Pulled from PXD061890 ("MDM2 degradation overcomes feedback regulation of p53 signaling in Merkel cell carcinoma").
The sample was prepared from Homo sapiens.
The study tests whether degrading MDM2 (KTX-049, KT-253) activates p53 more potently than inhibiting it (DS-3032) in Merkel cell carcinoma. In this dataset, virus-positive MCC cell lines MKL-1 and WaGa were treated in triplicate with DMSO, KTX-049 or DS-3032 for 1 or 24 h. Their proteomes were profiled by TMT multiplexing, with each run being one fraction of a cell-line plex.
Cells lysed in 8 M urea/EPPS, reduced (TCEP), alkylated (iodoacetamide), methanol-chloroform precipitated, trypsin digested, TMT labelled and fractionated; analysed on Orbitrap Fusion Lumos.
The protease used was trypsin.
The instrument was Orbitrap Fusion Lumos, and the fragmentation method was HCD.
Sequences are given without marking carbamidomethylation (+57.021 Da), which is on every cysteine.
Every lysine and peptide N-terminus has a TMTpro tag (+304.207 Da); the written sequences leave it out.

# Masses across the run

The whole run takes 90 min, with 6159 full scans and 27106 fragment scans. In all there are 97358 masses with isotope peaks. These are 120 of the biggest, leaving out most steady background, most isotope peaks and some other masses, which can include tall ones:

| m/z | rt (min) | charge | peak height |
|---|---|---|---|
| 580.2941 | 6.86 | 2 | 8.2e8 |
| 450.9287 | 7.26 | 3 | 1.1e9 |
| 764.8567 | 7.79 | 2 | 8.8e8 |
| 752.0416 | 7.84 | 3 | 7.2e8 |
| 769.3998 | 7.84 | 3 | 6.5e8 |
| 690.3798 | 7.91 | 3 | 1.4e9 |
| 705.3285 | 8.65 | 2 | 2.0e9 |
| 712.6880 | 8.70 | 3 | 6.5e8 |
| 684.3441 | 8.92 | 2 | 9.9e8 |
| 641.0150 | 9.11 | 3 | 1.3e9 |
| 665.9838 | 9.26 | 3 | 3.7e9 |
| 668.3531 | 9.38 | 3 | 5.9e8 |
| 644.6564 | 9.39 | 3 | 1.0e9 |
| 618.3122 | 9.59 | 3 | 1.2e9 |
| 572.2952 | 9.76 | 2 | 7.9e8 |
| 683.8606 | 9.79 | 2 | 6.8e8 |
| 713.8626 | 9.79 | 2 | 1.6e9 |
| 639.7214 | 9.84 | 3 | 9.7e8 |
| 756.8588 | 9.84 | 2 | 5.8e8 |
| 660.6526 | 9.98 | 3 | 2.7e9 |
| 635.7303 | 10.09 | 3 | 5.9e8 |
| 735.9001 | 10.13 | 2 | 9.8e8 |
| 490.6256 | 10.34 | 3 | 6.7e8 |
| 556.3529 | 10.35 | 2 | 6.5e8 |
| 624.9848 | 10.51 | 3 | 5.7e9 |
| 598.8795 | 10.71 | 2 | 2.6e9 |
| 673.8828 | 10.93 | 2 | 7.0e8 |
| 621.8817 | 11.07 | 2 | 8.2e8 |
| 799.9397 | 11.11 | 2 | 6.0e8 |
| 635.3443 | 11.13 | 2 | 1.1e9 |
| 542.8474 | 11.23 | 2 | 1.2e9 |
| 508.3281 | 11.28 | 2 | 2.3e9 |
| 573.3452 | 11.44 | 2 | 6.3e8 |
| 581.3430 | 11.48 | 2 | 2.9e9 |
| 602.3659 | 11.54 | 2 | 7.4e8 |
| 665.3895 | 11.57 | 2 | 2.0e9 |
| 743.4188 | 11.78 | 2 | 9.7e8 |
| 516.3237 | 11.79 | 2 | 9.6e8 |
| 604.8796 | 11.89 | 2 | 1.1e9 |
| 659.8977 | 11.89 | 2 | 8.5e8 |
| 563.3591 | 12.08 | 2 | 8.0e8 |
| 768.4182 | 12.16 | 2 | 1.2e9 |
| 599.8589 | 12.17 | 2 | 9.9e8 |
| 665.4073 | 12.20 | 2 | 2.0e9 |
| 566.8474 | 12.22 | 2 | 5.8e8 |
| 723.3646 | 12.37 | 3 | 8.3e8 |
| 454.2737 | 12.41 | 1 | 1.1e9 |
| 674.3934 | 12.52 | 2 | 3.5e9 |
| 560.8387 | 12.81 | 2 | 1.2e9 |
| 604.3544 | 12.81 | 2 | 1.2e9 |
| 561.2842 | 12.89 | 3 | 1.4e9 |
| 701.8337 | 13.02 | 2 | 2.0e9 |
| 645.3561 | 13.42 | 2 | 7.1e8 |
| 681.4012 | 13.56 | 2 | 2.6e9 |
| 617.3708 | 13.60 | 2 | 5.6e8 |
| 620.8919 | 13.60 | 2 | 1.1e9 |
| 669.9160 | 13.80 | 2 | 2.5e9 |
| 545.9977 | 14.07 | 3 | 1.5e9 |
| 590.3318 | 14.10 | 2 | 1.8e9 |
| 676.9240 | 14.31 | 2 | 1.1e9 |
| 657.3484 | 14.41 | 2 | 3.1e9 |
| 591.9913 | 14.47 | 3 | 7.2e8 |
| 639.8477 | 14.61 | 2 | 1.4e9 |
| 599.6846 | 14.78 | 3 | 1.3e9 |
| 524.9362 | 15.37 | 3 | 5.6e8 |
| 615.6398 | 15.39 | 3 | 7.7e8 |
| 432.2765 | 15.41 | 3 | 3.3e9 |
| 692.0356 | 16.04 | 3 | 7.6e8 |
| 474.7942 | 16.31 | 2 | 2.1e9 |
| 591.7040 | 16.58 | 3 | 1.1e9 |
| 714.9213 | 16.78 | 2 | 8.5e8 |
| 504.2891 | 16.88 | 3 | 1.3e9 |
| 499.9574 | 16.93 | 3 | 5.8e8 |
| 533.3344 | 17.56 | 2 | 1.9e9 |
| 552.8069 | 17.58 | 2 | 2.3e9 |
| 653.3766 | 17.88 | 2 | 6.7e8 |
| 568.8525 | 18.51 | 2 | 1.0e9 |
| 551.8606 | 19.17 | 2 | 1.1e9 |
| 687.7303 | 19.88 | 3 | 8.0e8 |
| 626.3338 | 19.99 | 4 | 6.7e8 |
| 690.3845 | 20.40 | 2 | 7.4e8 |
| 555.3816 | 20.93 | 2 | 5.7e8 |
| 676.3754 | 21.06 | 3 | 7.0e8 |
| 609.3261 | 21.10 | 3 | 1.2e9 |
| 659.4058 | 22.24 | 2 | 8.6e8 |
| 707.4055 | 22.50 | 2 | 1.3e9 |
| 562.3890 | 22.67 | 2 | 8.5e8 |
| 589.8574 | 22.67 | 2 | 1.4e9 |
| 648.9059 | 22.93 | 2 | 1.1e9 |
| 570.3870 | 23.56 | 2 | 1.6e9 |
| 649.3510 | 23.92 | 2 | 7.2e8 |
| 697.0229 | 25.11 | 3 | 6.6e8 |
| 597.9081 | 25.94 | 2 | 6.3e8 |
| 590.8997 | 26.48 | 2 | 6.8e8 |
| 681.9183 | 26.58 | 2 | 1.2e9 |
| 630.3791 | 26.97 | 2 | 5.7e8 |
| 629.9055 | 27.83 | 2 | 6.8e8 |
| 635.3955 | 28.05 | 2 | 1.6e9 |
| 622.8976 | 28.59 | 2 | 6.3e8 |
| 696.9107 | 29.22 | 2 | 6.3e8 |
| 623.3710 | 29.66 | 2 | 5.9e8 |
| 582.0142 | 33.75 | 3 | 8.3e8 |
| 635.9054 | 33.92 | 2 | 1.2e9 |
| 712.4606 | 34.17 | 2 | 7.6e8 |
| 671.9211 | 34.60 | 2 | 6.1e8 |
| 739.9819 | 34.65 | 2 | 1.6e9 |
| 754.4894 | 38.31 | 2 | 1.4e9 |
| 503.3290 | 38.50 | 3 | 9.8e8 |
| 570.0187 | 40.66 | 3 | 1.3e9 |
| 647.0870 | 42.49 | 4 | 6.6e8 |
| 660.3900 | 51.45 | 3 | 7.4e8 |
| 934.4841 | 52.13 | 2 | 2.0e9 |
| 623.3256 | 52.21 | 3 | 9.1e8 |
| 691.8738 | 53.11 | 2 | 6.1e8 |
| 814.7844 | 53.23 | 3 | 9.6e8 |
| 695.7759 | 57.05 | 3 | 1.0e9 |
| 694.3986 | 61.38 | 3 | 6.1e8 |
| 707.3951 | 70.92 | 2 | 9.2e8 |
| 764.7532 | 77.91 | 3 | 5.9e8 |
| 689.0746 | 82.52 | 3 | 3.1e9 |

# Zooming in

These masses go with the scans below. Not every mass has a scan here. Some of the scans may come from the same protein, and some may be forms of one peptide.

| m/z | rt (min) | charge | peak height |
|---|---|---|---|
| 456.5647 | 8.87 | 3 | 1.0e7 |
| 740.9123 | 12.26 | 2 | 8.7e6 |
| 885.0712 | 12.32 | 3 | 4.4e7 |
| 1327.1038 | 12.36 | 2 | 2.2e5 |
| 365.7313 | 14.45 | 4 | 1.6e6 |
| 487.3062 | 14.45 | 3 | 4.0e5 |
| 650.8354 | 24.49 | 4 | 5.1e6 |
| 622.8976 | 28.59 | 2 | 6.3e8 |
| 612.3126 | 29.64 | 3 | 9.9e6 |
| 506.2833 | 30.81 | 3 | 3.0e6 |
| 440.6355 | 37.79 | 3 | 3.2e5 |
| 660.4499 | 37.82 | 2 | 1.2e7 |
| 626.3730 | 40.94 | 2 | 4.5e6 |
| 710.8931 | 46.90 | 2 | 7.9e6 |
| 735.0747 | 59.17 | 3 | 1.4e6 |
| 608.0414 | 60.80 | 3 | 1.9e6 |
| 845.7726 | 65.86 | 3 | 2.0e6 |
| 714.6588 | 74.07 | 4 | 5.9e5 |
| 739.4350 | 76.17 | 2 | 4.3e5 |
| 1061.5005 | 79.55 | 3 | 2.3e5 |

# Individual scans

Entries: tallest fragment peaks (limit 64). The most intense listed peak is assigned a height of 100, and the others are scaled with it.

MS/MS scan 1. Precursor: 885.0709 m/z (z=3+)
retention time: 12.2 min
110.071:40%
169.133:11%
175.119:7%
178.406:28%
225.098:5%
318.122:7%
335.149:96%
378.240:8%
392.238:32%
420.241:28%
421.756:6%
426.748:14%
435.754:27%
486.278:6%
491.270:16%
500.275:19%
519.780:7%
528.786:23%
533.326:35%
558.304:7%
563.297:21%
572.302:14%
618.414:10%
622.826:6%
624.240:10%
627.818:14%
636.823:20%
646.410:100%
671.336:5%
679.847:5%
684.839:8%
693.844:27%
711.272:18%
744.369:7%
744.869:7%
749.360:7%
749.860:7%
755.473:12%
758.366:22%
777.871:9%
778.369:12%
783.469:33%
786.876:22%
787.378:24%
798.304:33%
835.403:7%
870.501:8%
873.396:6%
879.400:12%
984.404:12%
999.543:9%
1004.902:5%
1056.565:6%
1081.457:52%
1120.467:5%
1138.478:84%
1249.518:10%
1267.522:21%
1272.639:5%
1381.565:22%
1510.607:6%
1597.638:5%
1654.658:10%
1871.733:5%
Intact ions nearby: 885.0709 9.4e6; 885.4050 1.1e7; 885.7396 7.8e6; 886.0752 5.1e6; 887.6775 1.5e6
Possible peptides:
* DLLHSEGSENEGPVSSSSSDCR (0.99)
Protein: Serine/threonine-protein phosphatase 4 regulatory subunit 2 (PPP4R2, Q9NY27)
Peak annotations:
imm(H) 110.071
y1+ 175.119
internal HS 225.098
y2-NH3+ 318.122
y2+ 335.149
b4++ 392.238
b1+ 420.241
b5-H2O++ 426.748
b5++ 435.754
b6-H2O++ 491.270
b6++ 500.275
b7-H2O++ 519.780
b7++ 528.786
b2+ 533.326
b8-H2O++ 563.297
b8++ 572.302
a3+ 618.414
y5+ 624.240
b9-H2O++ 627.818
b9++ 636.823
b3+ 646.410
b10-H2O++ 684.839
b10++ 693.844
y6+ 711.272
b11-H2O++ 749.360
b11-H2O++ isotope 749.860
a4+ 755.473
b11++ 758.366
b12-H2O++ 777.871
b12-NH3++ 778.369
b4+ 783.469
b12++ 786.876
b12++ isotope 787.378
y7+ 798.304
b13++ 835.403
b5+ 870.501
p-NH3+++ 879.400
y9+ 984.404
b6+ 999.543
b7+ 1056.565
y10+ 1081.457
y11-H2O+ 1120.467
y11+ 1138.478
y12-H2O+ 1249.518
y12+ 1267.522
b9+ 1272.639
y13+ 1381.565
y14+ 1510.607
y15+ 1597.638
y16+ 1654.658

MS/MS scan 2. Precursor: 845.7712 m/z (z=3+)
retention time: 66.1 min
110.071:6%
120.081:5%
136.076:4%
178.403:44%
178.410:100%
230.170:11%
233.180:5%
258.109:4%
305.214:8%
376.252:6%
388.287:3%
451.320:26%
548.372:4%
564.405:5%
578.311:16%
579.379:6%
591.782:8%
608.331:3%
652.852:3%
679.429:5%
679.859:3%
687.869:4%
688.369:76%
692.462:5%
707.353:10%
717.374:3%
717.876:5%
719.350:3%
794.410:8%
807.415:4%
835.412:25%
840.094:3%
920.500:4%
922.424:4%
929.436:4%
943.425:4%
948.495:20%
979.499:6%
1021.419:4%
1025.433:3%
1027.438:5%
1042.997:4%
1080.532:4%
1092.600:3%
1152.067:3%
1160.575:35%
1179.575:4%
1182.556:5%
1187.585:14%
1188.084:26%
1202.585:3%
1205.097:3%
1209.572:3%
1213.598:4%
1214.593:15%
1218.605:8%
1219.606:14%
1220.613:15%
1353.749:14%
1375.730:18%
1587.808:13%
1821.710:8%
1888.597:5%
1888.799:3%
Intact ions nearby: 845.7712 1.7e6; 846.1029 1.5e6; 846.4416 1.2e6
Possible peptides: unidentified

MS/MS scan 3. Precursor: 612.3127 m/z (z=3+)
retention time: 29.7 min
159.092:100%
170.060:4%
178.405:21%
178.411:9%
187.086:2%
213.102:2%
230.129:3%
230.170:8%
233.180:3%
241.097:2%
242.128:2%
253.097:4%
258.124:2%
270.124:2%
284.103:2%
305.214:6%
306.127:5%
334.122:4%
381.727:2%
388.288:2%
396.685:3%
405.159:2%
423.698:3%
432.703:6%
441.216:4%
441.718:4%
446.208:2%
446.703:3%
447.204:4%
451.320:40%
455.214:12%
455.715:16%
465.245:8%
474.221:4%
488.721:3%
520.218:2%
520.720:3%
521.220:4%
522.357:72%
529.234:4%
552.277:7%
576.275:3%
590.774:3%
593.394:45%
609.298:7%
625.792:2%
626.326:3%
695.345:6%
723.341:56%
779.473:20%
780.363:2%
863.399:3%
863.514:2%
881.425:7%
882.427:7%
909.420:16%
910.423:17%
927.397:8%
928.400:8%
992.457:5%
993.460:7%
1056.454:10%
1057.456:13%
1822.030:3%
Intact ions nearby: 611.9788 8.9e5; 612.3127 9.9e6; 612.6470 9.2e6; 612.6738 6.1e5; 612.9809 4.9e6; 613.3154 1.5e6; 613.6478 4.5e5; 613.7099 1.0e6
Possible peptides:
* CSGNWM(ox)WAAK (0.99)
Protein: Phosphoribosylformylglycinamidine synthase (PFAS, O15067)
Peak annotations:
imm(W) 159.092
internal WA-CO 230.129
internal WA 258.124
intact tag 305.214
internal WM(ox)-CO 306.127
internal WM(ox) 334.122
y4-NH3++ 381.727
internal M(ox)WA 405.159
y1+ 451.320
b1+ 465.245
y2+ 522.357
b2+ 552.277
y3+ 593.394
b3+ 609.298
a4+ 695.345
b4+ 723.341
y4+ 779.473
a5+ 881.425
a5+ isotope 882.427
b5+ 909.420
b5+ isotope 910.423
b6-CH4SO+ 992.457
b6+ 1056.454

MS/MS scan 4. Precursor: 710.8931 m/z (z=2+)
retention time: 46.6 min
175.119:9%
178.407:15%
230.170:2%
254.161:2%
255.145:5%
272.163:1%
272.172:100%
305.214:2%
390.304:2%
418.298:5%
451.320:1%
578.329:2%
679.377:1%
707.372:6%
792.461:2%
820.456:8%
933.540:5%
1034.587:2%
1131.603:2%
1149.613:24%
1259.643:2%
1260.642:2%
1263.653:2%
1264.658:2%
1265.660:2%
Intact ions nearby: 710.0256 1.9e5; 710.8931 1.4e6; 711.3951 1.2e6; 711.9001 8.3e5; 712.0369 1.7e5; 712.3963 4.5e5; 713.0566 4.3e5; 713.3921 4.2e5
Possible peptides:
* LCELLTDPR (0.99)
Protein: Serine/threonine-protein phosphatase 4 regulatory subunit 2 (PPP4R2, Q9NY27)
Peak annotations:
y1+ 175.119
y2-H2O+ 254.161
y2-NH3+ 255.145
y2+ 272.172
intact tag 305.214
a1+ 390.304
b1+ 418.298
b2+ 578.329
a3+ 679.377
b3+ 707.372
a4+ 792.461
b4+ 820.456
b5+ 933.540
b6+ 1034.587
b7-H2O+ 1131.603
b7+ 1149.613

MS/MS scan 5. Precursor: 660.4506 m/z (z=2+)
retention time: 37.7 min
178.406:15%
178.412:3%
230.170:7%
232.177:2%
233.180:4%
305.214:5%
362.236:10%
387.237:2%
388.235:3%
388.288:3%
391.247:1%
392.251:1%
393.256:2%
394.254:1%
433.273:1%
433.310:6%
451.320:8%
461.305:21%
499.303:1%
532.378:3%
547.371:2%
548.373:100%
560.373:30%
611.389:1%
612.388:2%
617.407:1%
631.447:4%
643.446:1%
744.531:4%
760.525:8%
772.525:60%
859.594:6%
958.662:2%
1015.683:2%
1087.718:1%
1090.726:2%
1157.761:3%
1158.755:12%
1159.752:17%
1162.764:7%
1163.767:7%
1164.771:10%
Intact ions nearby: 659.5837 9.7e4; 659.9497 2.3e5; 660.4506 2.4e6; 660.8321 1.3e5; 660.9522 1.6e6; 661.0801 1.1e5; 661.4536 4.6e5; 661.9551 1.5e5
Possible peptides:
* GVVVIPK (0.98)
Protein: Aldo-keto reductase family 1 member D1 (AKR1D1, P51857)
Peak annotations:
intact tag 305.214
b1+ 362.236
a2+ 433.310
y1+ 451.320
b2+ 461.305
a3+ 532.378
y2+ 548.373
b3+ 560.373
y3-H2O+ 643.446
a5+ 744.531
y4+ 760.525
b5+ 772.525
y5+ 859.594
y6+ 958.662

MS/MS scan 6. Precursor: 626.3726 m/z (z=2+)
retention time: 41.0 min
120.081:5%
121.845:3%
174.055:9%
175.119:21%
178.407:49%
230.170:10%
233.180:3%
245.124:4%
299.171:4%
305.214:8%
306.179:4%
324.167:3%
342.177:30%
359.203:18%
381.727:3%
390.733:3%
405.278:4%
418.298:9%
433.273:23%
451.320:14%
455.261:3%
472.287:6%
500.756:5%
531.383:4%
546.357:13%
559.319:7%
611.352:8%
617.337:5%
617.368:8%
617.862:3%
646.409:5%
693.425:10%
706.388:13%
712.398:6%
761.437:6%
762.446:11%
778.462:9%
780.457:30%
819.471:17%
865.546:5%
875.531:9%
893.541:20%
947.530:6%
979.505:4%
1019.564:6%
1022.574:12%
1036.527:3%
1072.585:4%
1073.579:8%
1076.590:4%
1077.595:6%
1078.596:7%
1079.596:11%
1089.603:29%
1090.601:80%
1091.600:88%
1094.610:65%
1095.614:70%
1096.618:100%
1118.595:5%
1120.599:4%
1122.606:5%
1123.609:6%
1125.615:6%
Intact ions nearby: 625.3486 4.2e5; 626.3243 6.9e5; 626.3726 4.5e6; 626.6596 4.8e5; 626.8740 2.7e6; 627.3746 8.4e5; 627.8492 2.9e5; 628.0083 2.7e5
Possible peptides:
* QLFSLPSR (0.99)
Protein: Zinc finger FYVE domain-containing protein 16 (ZFYVE16, Q7Z3T8)
Peak annotations:
imm(F) 120.081
y1+ 175.119
y2-NH3+ 245.124
intact tag 305.214
y3-NH3+ 342.177
y3+ 359.203
a1+ 405.278
b1+ 433.273
y4-NH3+ 455.261
y4+ 472.287
b2+ 546.357
y5+ 559.319
p-H2O++ 617.368
p-NH3++ 617.862
b3+ 693.425
y6+ 706.388
b4-H2O+ 762.446
b4+ 780.457
y7+ 819.471
a5+ 865.546
b5-H2O+ 875.531
b5+ 893.541

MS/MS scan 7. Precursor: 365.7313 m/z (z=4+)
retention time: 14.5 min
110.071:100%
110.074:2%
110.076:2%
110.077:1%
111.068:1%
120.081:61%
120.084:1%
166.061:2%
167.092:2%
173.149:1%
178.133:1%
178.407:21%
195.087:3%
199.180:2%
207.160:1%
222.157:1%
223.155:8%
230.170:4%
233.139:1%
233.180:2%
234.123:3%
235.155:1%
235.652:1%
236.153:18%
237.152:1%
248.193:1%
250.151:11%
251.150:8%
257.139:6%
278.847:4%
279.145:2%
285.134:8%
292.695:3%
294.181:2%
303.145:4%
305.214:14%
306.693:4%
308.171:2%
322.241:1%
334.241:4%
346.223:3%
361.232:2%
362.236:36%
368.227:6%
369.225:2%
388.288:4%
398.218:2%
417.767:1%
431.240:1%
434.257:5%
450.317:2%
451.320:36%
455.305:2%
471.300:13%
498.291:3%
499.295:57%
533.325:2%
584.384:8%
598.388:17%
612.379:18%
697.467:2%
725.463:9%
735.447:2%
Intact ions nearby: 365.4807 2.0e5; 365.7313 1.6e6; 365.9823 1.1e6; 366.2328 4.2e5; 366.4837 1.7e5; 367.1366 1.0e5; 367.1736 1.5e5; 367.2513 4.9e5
Possible peptides:
* GHIIHFK (0.99)
Protein: Mitogen-activated protein kinase kinase kinase 20 (MAP3K20, Q9NYL2)
Peak annotations:
imm(H) 110.071
imm(F) 120.081
internal HI-CO 223.155
b2++ 250.151
internal HI 251.150
internal HF-CO 257.139
internal HF 285.134
intact tag 305.214
b3++ 306.693
a1+ 334.241
p-H2O++++ 361.232
b1+ 362.236
y3++ 368.227
internal IHF 398.218
y1+ 451.320
a2+ 471.300
b2+ 499.295
a3+ 584.384
y2+ 598.388
b3+ 612.379
a4+ 697.467
b4+ 725.463
y3+ 735.447

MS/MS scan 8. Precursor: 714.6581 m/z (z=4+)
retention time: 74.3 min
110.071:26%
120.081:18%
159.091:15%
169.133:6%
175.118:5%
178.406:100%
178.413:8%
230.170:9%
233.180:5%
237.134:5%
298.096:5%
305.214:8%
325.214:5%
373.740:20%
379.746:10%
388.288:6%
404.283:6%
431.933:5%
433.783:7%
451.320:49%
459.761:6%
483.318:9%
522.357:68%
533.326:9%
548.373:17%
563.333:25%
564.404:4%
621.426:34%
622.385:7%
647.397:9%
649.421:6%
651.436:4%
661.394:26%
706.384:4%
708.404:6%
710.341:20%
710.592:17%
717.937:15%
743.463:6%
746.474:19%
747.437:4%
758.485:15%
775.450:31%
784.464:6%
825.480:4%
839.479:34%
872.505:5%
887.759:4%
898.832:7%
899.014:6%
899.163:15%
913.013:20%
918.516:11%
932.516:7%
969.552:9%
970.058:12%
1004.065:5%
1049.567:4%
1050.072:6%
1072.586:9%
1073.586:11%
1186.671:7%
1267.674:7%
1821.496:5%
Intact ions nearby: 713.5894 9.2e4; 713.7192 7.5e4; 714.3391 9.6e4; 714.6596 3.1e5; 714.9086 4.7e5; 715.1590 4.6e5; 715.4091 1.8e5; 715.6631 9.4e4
Possible peptides:
* KEVCPVLDQFLCHVAK (0.99)
Protein: Serine/threonine-protein phosphatase 4 regulatory subunit 2 (PPP4R2, Q9NY27)
Peak annotations:
imm(H) 110.071
imm(F) 120.081
internal HV 237.134
internal CH 298.096
intact tag 305.214
y4++ 379.746
b2++ 433.783
y1+ 451.320
y5++ 459.761
b3++ 483.318
y2+ 522.357
b4++ 563.333
y3+ 621.426
b6++ 661.394
b7++ 717.937
y4+ 758.485
b8++ 775.450
b9++ 839.479
b10++ 913.013
y5+ 918.516
b11++ 969.552
b11++ isotope 970.058
b12++ 1049.567
b12++ isotope 1050.072

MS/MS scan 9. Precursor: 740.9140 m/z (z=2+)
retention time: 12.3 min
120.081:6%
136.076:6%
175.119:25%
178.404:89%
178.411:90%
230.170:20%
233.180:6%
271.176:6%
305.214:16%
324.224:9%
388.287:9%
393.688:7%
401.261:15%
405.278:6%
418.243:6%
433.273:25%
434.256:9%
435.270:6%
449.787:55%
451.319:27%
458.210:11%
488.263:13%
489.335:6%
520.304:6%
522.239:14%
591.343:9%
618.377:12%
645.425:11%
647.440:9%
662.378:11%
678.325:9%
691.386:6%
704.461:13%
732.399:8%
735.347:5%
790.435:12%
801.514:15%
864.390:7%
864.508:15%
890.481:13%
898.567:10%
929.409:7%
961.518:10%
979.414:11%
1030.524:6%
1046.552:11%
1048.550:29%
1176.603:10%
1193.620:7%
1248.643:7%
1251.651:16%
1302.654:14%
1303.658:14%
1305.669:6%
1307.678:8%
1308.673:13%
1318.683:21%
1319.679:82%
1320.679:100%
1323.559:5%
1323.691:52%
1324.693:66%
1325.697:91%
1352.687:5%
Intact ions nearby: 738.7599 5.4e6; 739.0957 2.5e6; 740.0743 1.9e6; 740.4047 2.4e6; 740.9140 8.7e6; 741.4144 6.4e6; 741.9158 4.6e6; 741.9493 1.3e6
Possible peptides:
* QSAAQQGAFLR (0.99)
Protein: Trafficking protein particle complex subunit 8 (TRAPPC8, Q9Y2L5)
Peak annotations:
imm(F) 120.081
y1+ 175.119
y2-NH3+ 271.176
intact tag 305.214
a1+ 405.278
y3-NH3+ 418.243
b1+ 433.273
y3+ 435.270
b2+ 520.304
b3+ 591.343
b4+ 662.378
y6+ 691.386
p-NH3++ 732.399
b5+ 790.435
y8+ 890.481
y9+ 961.518
b8+ 1046.552
y10+ 1048.550
b9-NH3+ 1176.603
b9+ 1193.620

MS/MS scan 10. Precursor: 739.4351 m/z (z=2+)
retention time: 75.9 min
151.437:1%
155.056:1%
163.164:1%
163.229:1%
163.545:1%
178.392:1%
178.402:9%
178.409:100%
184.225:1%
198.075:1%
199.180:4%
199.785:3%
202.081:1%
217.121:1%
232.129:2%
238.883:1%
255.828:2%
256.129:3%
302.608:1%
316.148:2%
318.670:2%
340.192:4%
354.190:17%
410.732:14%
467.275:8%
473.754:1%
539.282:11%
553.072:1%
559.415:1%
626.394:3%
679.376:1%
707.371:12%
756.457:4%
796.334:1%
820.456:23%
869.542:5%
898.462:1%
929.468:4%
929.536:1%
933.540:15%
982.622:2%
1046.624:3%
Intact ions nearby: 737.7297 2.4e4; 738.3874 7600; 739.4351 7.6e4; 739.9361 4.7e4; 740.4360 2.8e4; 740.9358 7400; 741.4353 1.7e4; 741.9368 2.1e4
Possible peptides:
* SM(ox)PALIIISNV (0.99)
Protein: Trafficking protein particle complex subunit 8 (TRAPPC8, Q9Y2L5)
Peak annotations:
y2+ 232.129
b2+ 539.282
a4+ 679.376
b4+ 707.371
b5-CH4SO+ 756.457
b5+ 820.456
b6-CH4SO+ 869.542
b6+ 933.540
b7-CH4SO+ 982.622
b7+ 1046.624

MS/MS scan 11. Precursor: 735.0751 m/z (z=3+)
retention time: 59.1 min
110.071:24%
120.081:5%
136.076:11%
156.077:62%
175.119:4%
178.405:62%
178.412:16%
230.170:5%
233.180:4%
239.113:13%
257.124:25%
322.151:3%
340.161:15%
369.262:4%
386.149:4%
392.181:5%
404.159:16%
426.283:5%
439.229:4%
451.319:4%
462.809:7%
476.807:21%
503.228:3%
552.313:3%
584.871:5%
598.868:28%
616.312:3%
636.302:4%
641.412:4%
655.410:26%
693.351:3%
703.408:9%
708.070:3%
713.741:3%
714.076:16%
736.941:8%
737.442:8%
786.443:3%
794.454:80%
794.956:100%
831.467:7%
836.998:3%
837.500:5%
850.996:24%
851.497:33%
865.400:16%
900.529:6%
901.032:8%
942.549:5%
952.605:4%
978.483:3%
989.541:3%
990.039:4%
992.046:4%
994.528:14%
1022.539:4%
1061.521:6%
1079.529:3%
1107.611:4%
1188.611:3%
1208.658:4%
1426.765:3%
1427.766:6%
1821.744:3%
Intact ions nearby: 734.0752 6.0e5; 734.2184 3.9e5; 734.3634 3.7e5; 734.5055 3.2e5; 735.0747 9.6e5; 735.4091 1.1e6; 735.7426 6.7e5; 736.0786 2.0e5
Possible peptides:
* KNTPFLYDLVM(ox)TH (0.99)
Protein: Histone-binding protein RBBP7 (RBBP7, Q16576) (or a close relative)
Peak annotations:
imm(H) 110.071
imm(F) 120.081
imm(Y) 136.076
y1+ 156.077
y2-H2O+ 239.113
y2+ 257.124
y3-CH4SO+ 340.161
b1++ 369.262
y3-H2O+ 386.149
internal LYD 392.181
y3+ 404.159
b2++ 426.283
y4-CH4SO+ 439.229
b3++ 476.807
y4+ 503.228
y5-CH4SO+ 552.313
b5++ 598.868
y5+ 616.312
internal PFLYD 636.302
b6++ 655.410
p-CH4SO+++ 713.741
b7++ 736.941
b7++ isotope 737.442
b8++ 794.454
b8++ isotope 794.956
b9++ 850.996
b9++ isotope 851.497
b10++ 900.529
b10++ isotope 901.032
b3+ 952.605

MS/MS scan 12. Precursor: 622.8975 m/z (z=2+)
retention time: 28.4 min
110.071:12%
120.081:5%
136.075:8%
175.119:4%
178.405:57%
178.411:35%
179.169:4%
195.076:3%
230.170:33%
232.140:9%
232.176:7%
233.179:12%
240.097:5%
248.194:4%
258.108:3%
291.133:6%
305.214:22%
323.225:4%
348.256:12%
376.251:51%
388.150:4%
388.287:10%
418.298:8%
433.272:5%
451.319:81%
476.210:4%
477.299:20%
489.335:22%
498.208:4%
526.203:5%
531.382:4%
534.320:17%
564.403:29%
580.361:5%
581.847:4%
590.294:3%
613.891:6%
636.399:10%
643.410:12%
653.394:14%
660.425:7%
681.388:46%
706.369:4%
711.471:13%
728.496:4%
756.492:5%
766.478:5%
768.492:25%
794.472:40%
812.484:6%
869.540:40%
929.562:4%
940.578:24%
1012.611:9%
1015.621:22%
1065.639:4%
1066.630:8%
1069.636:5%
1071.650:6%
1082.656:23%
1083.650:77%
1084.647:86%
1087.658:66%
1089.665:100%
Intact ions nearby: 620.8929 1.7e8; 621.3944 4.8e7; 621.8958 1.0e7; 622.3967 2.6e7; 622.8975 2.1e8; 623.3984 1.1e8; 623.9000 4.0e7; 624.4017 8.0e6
Possible peptides: no reliable match

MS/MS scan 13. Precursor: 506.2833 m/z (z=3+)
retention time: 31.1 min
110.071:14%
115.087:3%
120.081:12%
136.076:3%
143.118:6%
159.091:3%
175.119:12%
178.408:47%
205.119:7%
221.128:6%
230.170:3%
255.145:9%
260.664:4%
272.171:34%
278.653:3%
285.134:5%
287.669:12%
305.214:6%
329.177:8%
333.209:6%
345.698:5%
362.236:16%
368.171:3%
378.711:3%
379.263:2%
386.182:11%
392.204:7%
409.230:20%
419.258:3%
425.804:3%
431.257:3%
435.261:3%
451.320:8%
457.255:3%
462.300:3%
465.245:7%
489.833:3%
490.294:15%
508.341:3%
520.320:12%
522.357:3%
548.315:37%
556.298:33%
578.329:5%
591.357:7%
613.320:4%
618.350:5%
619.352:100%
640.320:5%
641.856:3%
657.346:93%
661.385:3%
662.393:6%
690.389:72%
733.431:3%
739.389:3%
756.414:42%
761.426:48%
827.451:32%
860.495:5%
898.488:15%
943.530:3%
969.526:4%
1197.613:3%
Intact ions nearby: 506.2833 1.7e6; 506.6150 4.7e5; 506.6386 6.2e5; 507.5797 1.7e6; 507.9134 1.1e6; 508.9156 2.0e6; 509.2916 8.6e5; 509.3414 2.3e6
Possible peptides:
* GWAAAVTFHPR (0.99)
Protein: Phosphoribosylformylglycinamidine synthase (PFAS, O15067)
Peak annotations:
imm(H) 110.071
imm(F) 120.081
imm(W) 159.091
y1+ 175.119
y3++ 205.119
y2-NH3+ 255.145
y2+ 272.171
y4++ 278.653
internal FH 285.134
intact tag 305.214
y5++ 329.177
b1+ 362.236
internal TFH-H2O 368.171
y6++ 378.711
internal TFH 386.182
y3-NH3+ 392.204
y3+ 409.230
a2+ 520.320
b2+ 548.315
y4+ 556.298
a3+ 591.357
b3+ 619.352
y5-NH3+ 640.320
y5+ 657.346
a4+ 662.393
b4+ 690.389
a5+ 733.431
y6-NH3+ 739.389
y6+ 756.414
b5+ 761.426
y7+ 827.451
b6+ 860.495
y8+ 898.488
b7-H2O+ 943.530
y9+ 969.526

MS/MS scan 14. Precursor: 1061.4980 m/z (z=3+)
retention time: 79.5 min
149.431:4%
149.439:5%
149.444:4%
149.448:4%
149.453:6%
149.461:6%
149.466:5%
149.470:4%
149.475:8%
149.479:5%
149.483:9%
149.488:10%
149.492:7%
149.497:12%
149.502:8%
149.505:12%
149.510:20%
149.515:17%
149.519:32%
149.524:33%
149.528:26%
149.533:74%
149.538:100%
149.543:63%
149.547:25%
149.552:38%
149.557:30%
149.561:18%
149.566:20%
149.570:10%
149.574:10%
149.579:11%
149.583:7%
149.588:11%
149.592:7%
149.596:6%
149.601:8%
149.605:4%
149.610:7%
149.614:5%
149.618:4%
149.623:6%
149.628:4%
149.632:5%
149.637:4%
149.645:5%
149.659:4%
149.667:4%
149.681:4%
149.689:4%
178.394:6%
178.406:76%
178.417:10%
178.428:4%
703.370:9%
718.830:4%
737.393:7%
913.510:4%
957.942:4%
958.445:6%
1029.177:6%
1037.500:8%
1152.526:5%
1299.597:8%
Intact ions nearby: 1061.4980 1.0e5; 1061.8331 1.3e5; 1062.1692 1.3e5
Possible peptides:
* SQS(ph)NPILGSPFFSHFDGQDSYAAAVR (0.40)
* S(ph)QSNPILGSPFFSHFDGQDSYAAAVR (0.20)
* SQSNPILGS(ph)PFFSHFDGQDSYAAAVR (0.15)
* anything else (0.25)
The peaks do not settle the modification site.
Protein: Mitogen-activated protein kinase kinase kinase 20 (MAP3K20, Q9NYL2), if the peptide is right
Peak annotations for the first candidate:
b4-H3PO4+ 703.370
y13++ 718.830
y7+ 737.393
b6-H3PO4+ 913.510
y17++ 957.942
y17++ isotope 958.445
y10+ 1037.500
y11+ 1152.526
y12+ 1299.597

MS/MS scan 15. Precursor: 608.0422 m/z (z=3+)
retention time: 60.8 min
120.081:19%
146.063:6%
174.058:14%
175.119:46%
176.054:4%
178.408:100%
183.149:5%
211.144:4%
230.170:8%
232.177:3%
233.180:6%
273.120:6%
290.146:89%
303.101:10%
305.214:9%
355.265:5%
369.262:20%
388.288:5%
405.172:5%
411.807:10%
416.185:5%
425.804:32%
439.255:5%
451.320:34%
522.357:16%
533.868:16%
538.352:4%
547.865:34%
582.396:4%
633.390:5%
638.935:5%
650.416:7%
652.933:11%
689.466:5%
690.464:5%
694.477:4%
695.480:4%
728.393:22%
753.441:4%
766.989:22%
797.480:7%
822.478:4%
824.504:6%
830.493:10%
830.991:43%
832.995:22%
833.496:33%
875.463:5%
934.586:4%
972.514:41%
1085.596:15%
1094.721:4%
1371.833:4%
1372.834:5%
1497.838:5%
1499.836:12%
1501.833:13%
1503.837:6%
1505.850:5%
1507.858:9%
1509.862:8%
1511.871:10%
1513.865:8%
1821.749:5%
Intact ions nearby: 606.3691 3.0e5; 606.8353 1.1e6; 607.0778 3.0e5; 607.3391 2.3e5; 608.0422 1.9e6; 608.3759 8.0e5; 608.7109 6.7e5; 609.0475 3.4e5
Possible peptides:
* KLPFPIIDDR (0.99)
Protein: Peroxiredoxin-6 (PRDX6, P30041)
Peak annotations:
imm(F) 120.081
y1+ 175.119
internal LP-CO 183.149
internal LP 211.144
y2-NH3+ 273.120
y2+ 290.146
intact tag 305.214
b1++ 369.262
y3+ 405.172
b2++ 425.804
internal PIID 439.255
b4++ 547.865
b6++ 652.933
y6+ 728.393
b8++ 766.989
b9++ 824.504
y7+ 875.463
y8+ 972.514
y9+ 1085.596
b4+ 1094.721

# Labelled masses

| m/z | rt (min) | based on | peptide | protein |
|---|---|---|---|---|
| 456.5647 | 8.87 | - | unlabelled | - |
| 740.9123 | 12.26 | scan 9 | QSAAQQGAFLR | TRAPPC8 |
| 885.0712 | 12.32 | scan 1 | DLLHSEGSENEGPVSSSSSDCR | PPP4R2 |
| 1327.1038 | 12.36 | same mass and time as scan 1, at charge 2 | DLLHSEGSENEGPVSSSSSDCR | PPP4R2 |
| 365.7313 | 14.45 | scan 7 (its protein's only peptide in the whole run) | GHIIHFK | MAP3K20 (rests on one peptide) |
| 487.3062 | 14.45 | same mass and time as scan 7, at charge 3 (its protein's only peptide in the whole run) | GHIIHFK | MAP3K20 (rests on one peptide) |
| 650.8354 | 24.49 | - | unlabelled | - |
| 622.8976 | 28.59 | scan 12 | unlabelled | - |
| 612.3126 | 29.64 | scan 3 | CSGNWM(ox)WAAK | PFAS |
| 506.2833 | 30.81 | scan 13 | GWAAAVTFHPR | PFAS |
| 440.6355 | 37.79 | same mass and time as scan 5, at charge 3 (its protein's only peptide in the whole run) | GVVVIPK | AKR1D1 (rests on one peptide) |
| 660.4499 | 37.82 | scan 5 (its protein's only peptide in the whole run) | GVVVIPK | AKR1D1 (rests on one peptide) |
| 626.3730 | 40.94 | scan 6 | QLFSLPSR | ZFYVE16 |
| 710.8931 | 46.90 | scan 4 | LCELLTDPR | PPP4R2 |
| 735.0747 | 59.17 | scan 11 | KNTPFLYDLVM(ox)TH | RBBP7 (or a close relative) |
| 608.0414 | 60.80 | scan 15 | KLPFPIIDDR | PRDX6 |
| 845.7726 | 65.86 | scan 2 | unlabelled | - |
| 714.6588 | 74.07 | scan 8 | KEVCPVLDQFLCHVAK | PPP4R2 |
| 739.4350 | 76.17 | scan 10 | SM(ox)PALIIISNV | TRAPPC8 |
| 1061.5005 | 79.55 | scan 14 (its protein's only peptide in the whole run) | SQS(ph)NPILGSPFFSHFDGQDSYAAAVR (only a guess) | MAP3K20, if the peptide is right (rests on one peptide) |

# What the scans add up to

- Scans 1, 4 and 8: 3 peptides of Serine/threonine-protein phosphatase 4 regulatory subunit 2 (PPP4R2, Q9NY27). These scans cover residues 19-34, 104-112 and 357-378 of its 417 residues.
- Scans 3 and 13: 2 peptides of Phosphoribosylformylglycinamidine synthase (PFAS, O15067). These scans cover residues 764-773 and 1128-1138 of its 1338 residues.
- Scans 9 and 10: 2 peptides of Trafficking protein particle complex subunit 8 (TRAPPC8, Q9Y2L5). These scans cover residues 634-644 and 1425-1435 of its 1435 residues.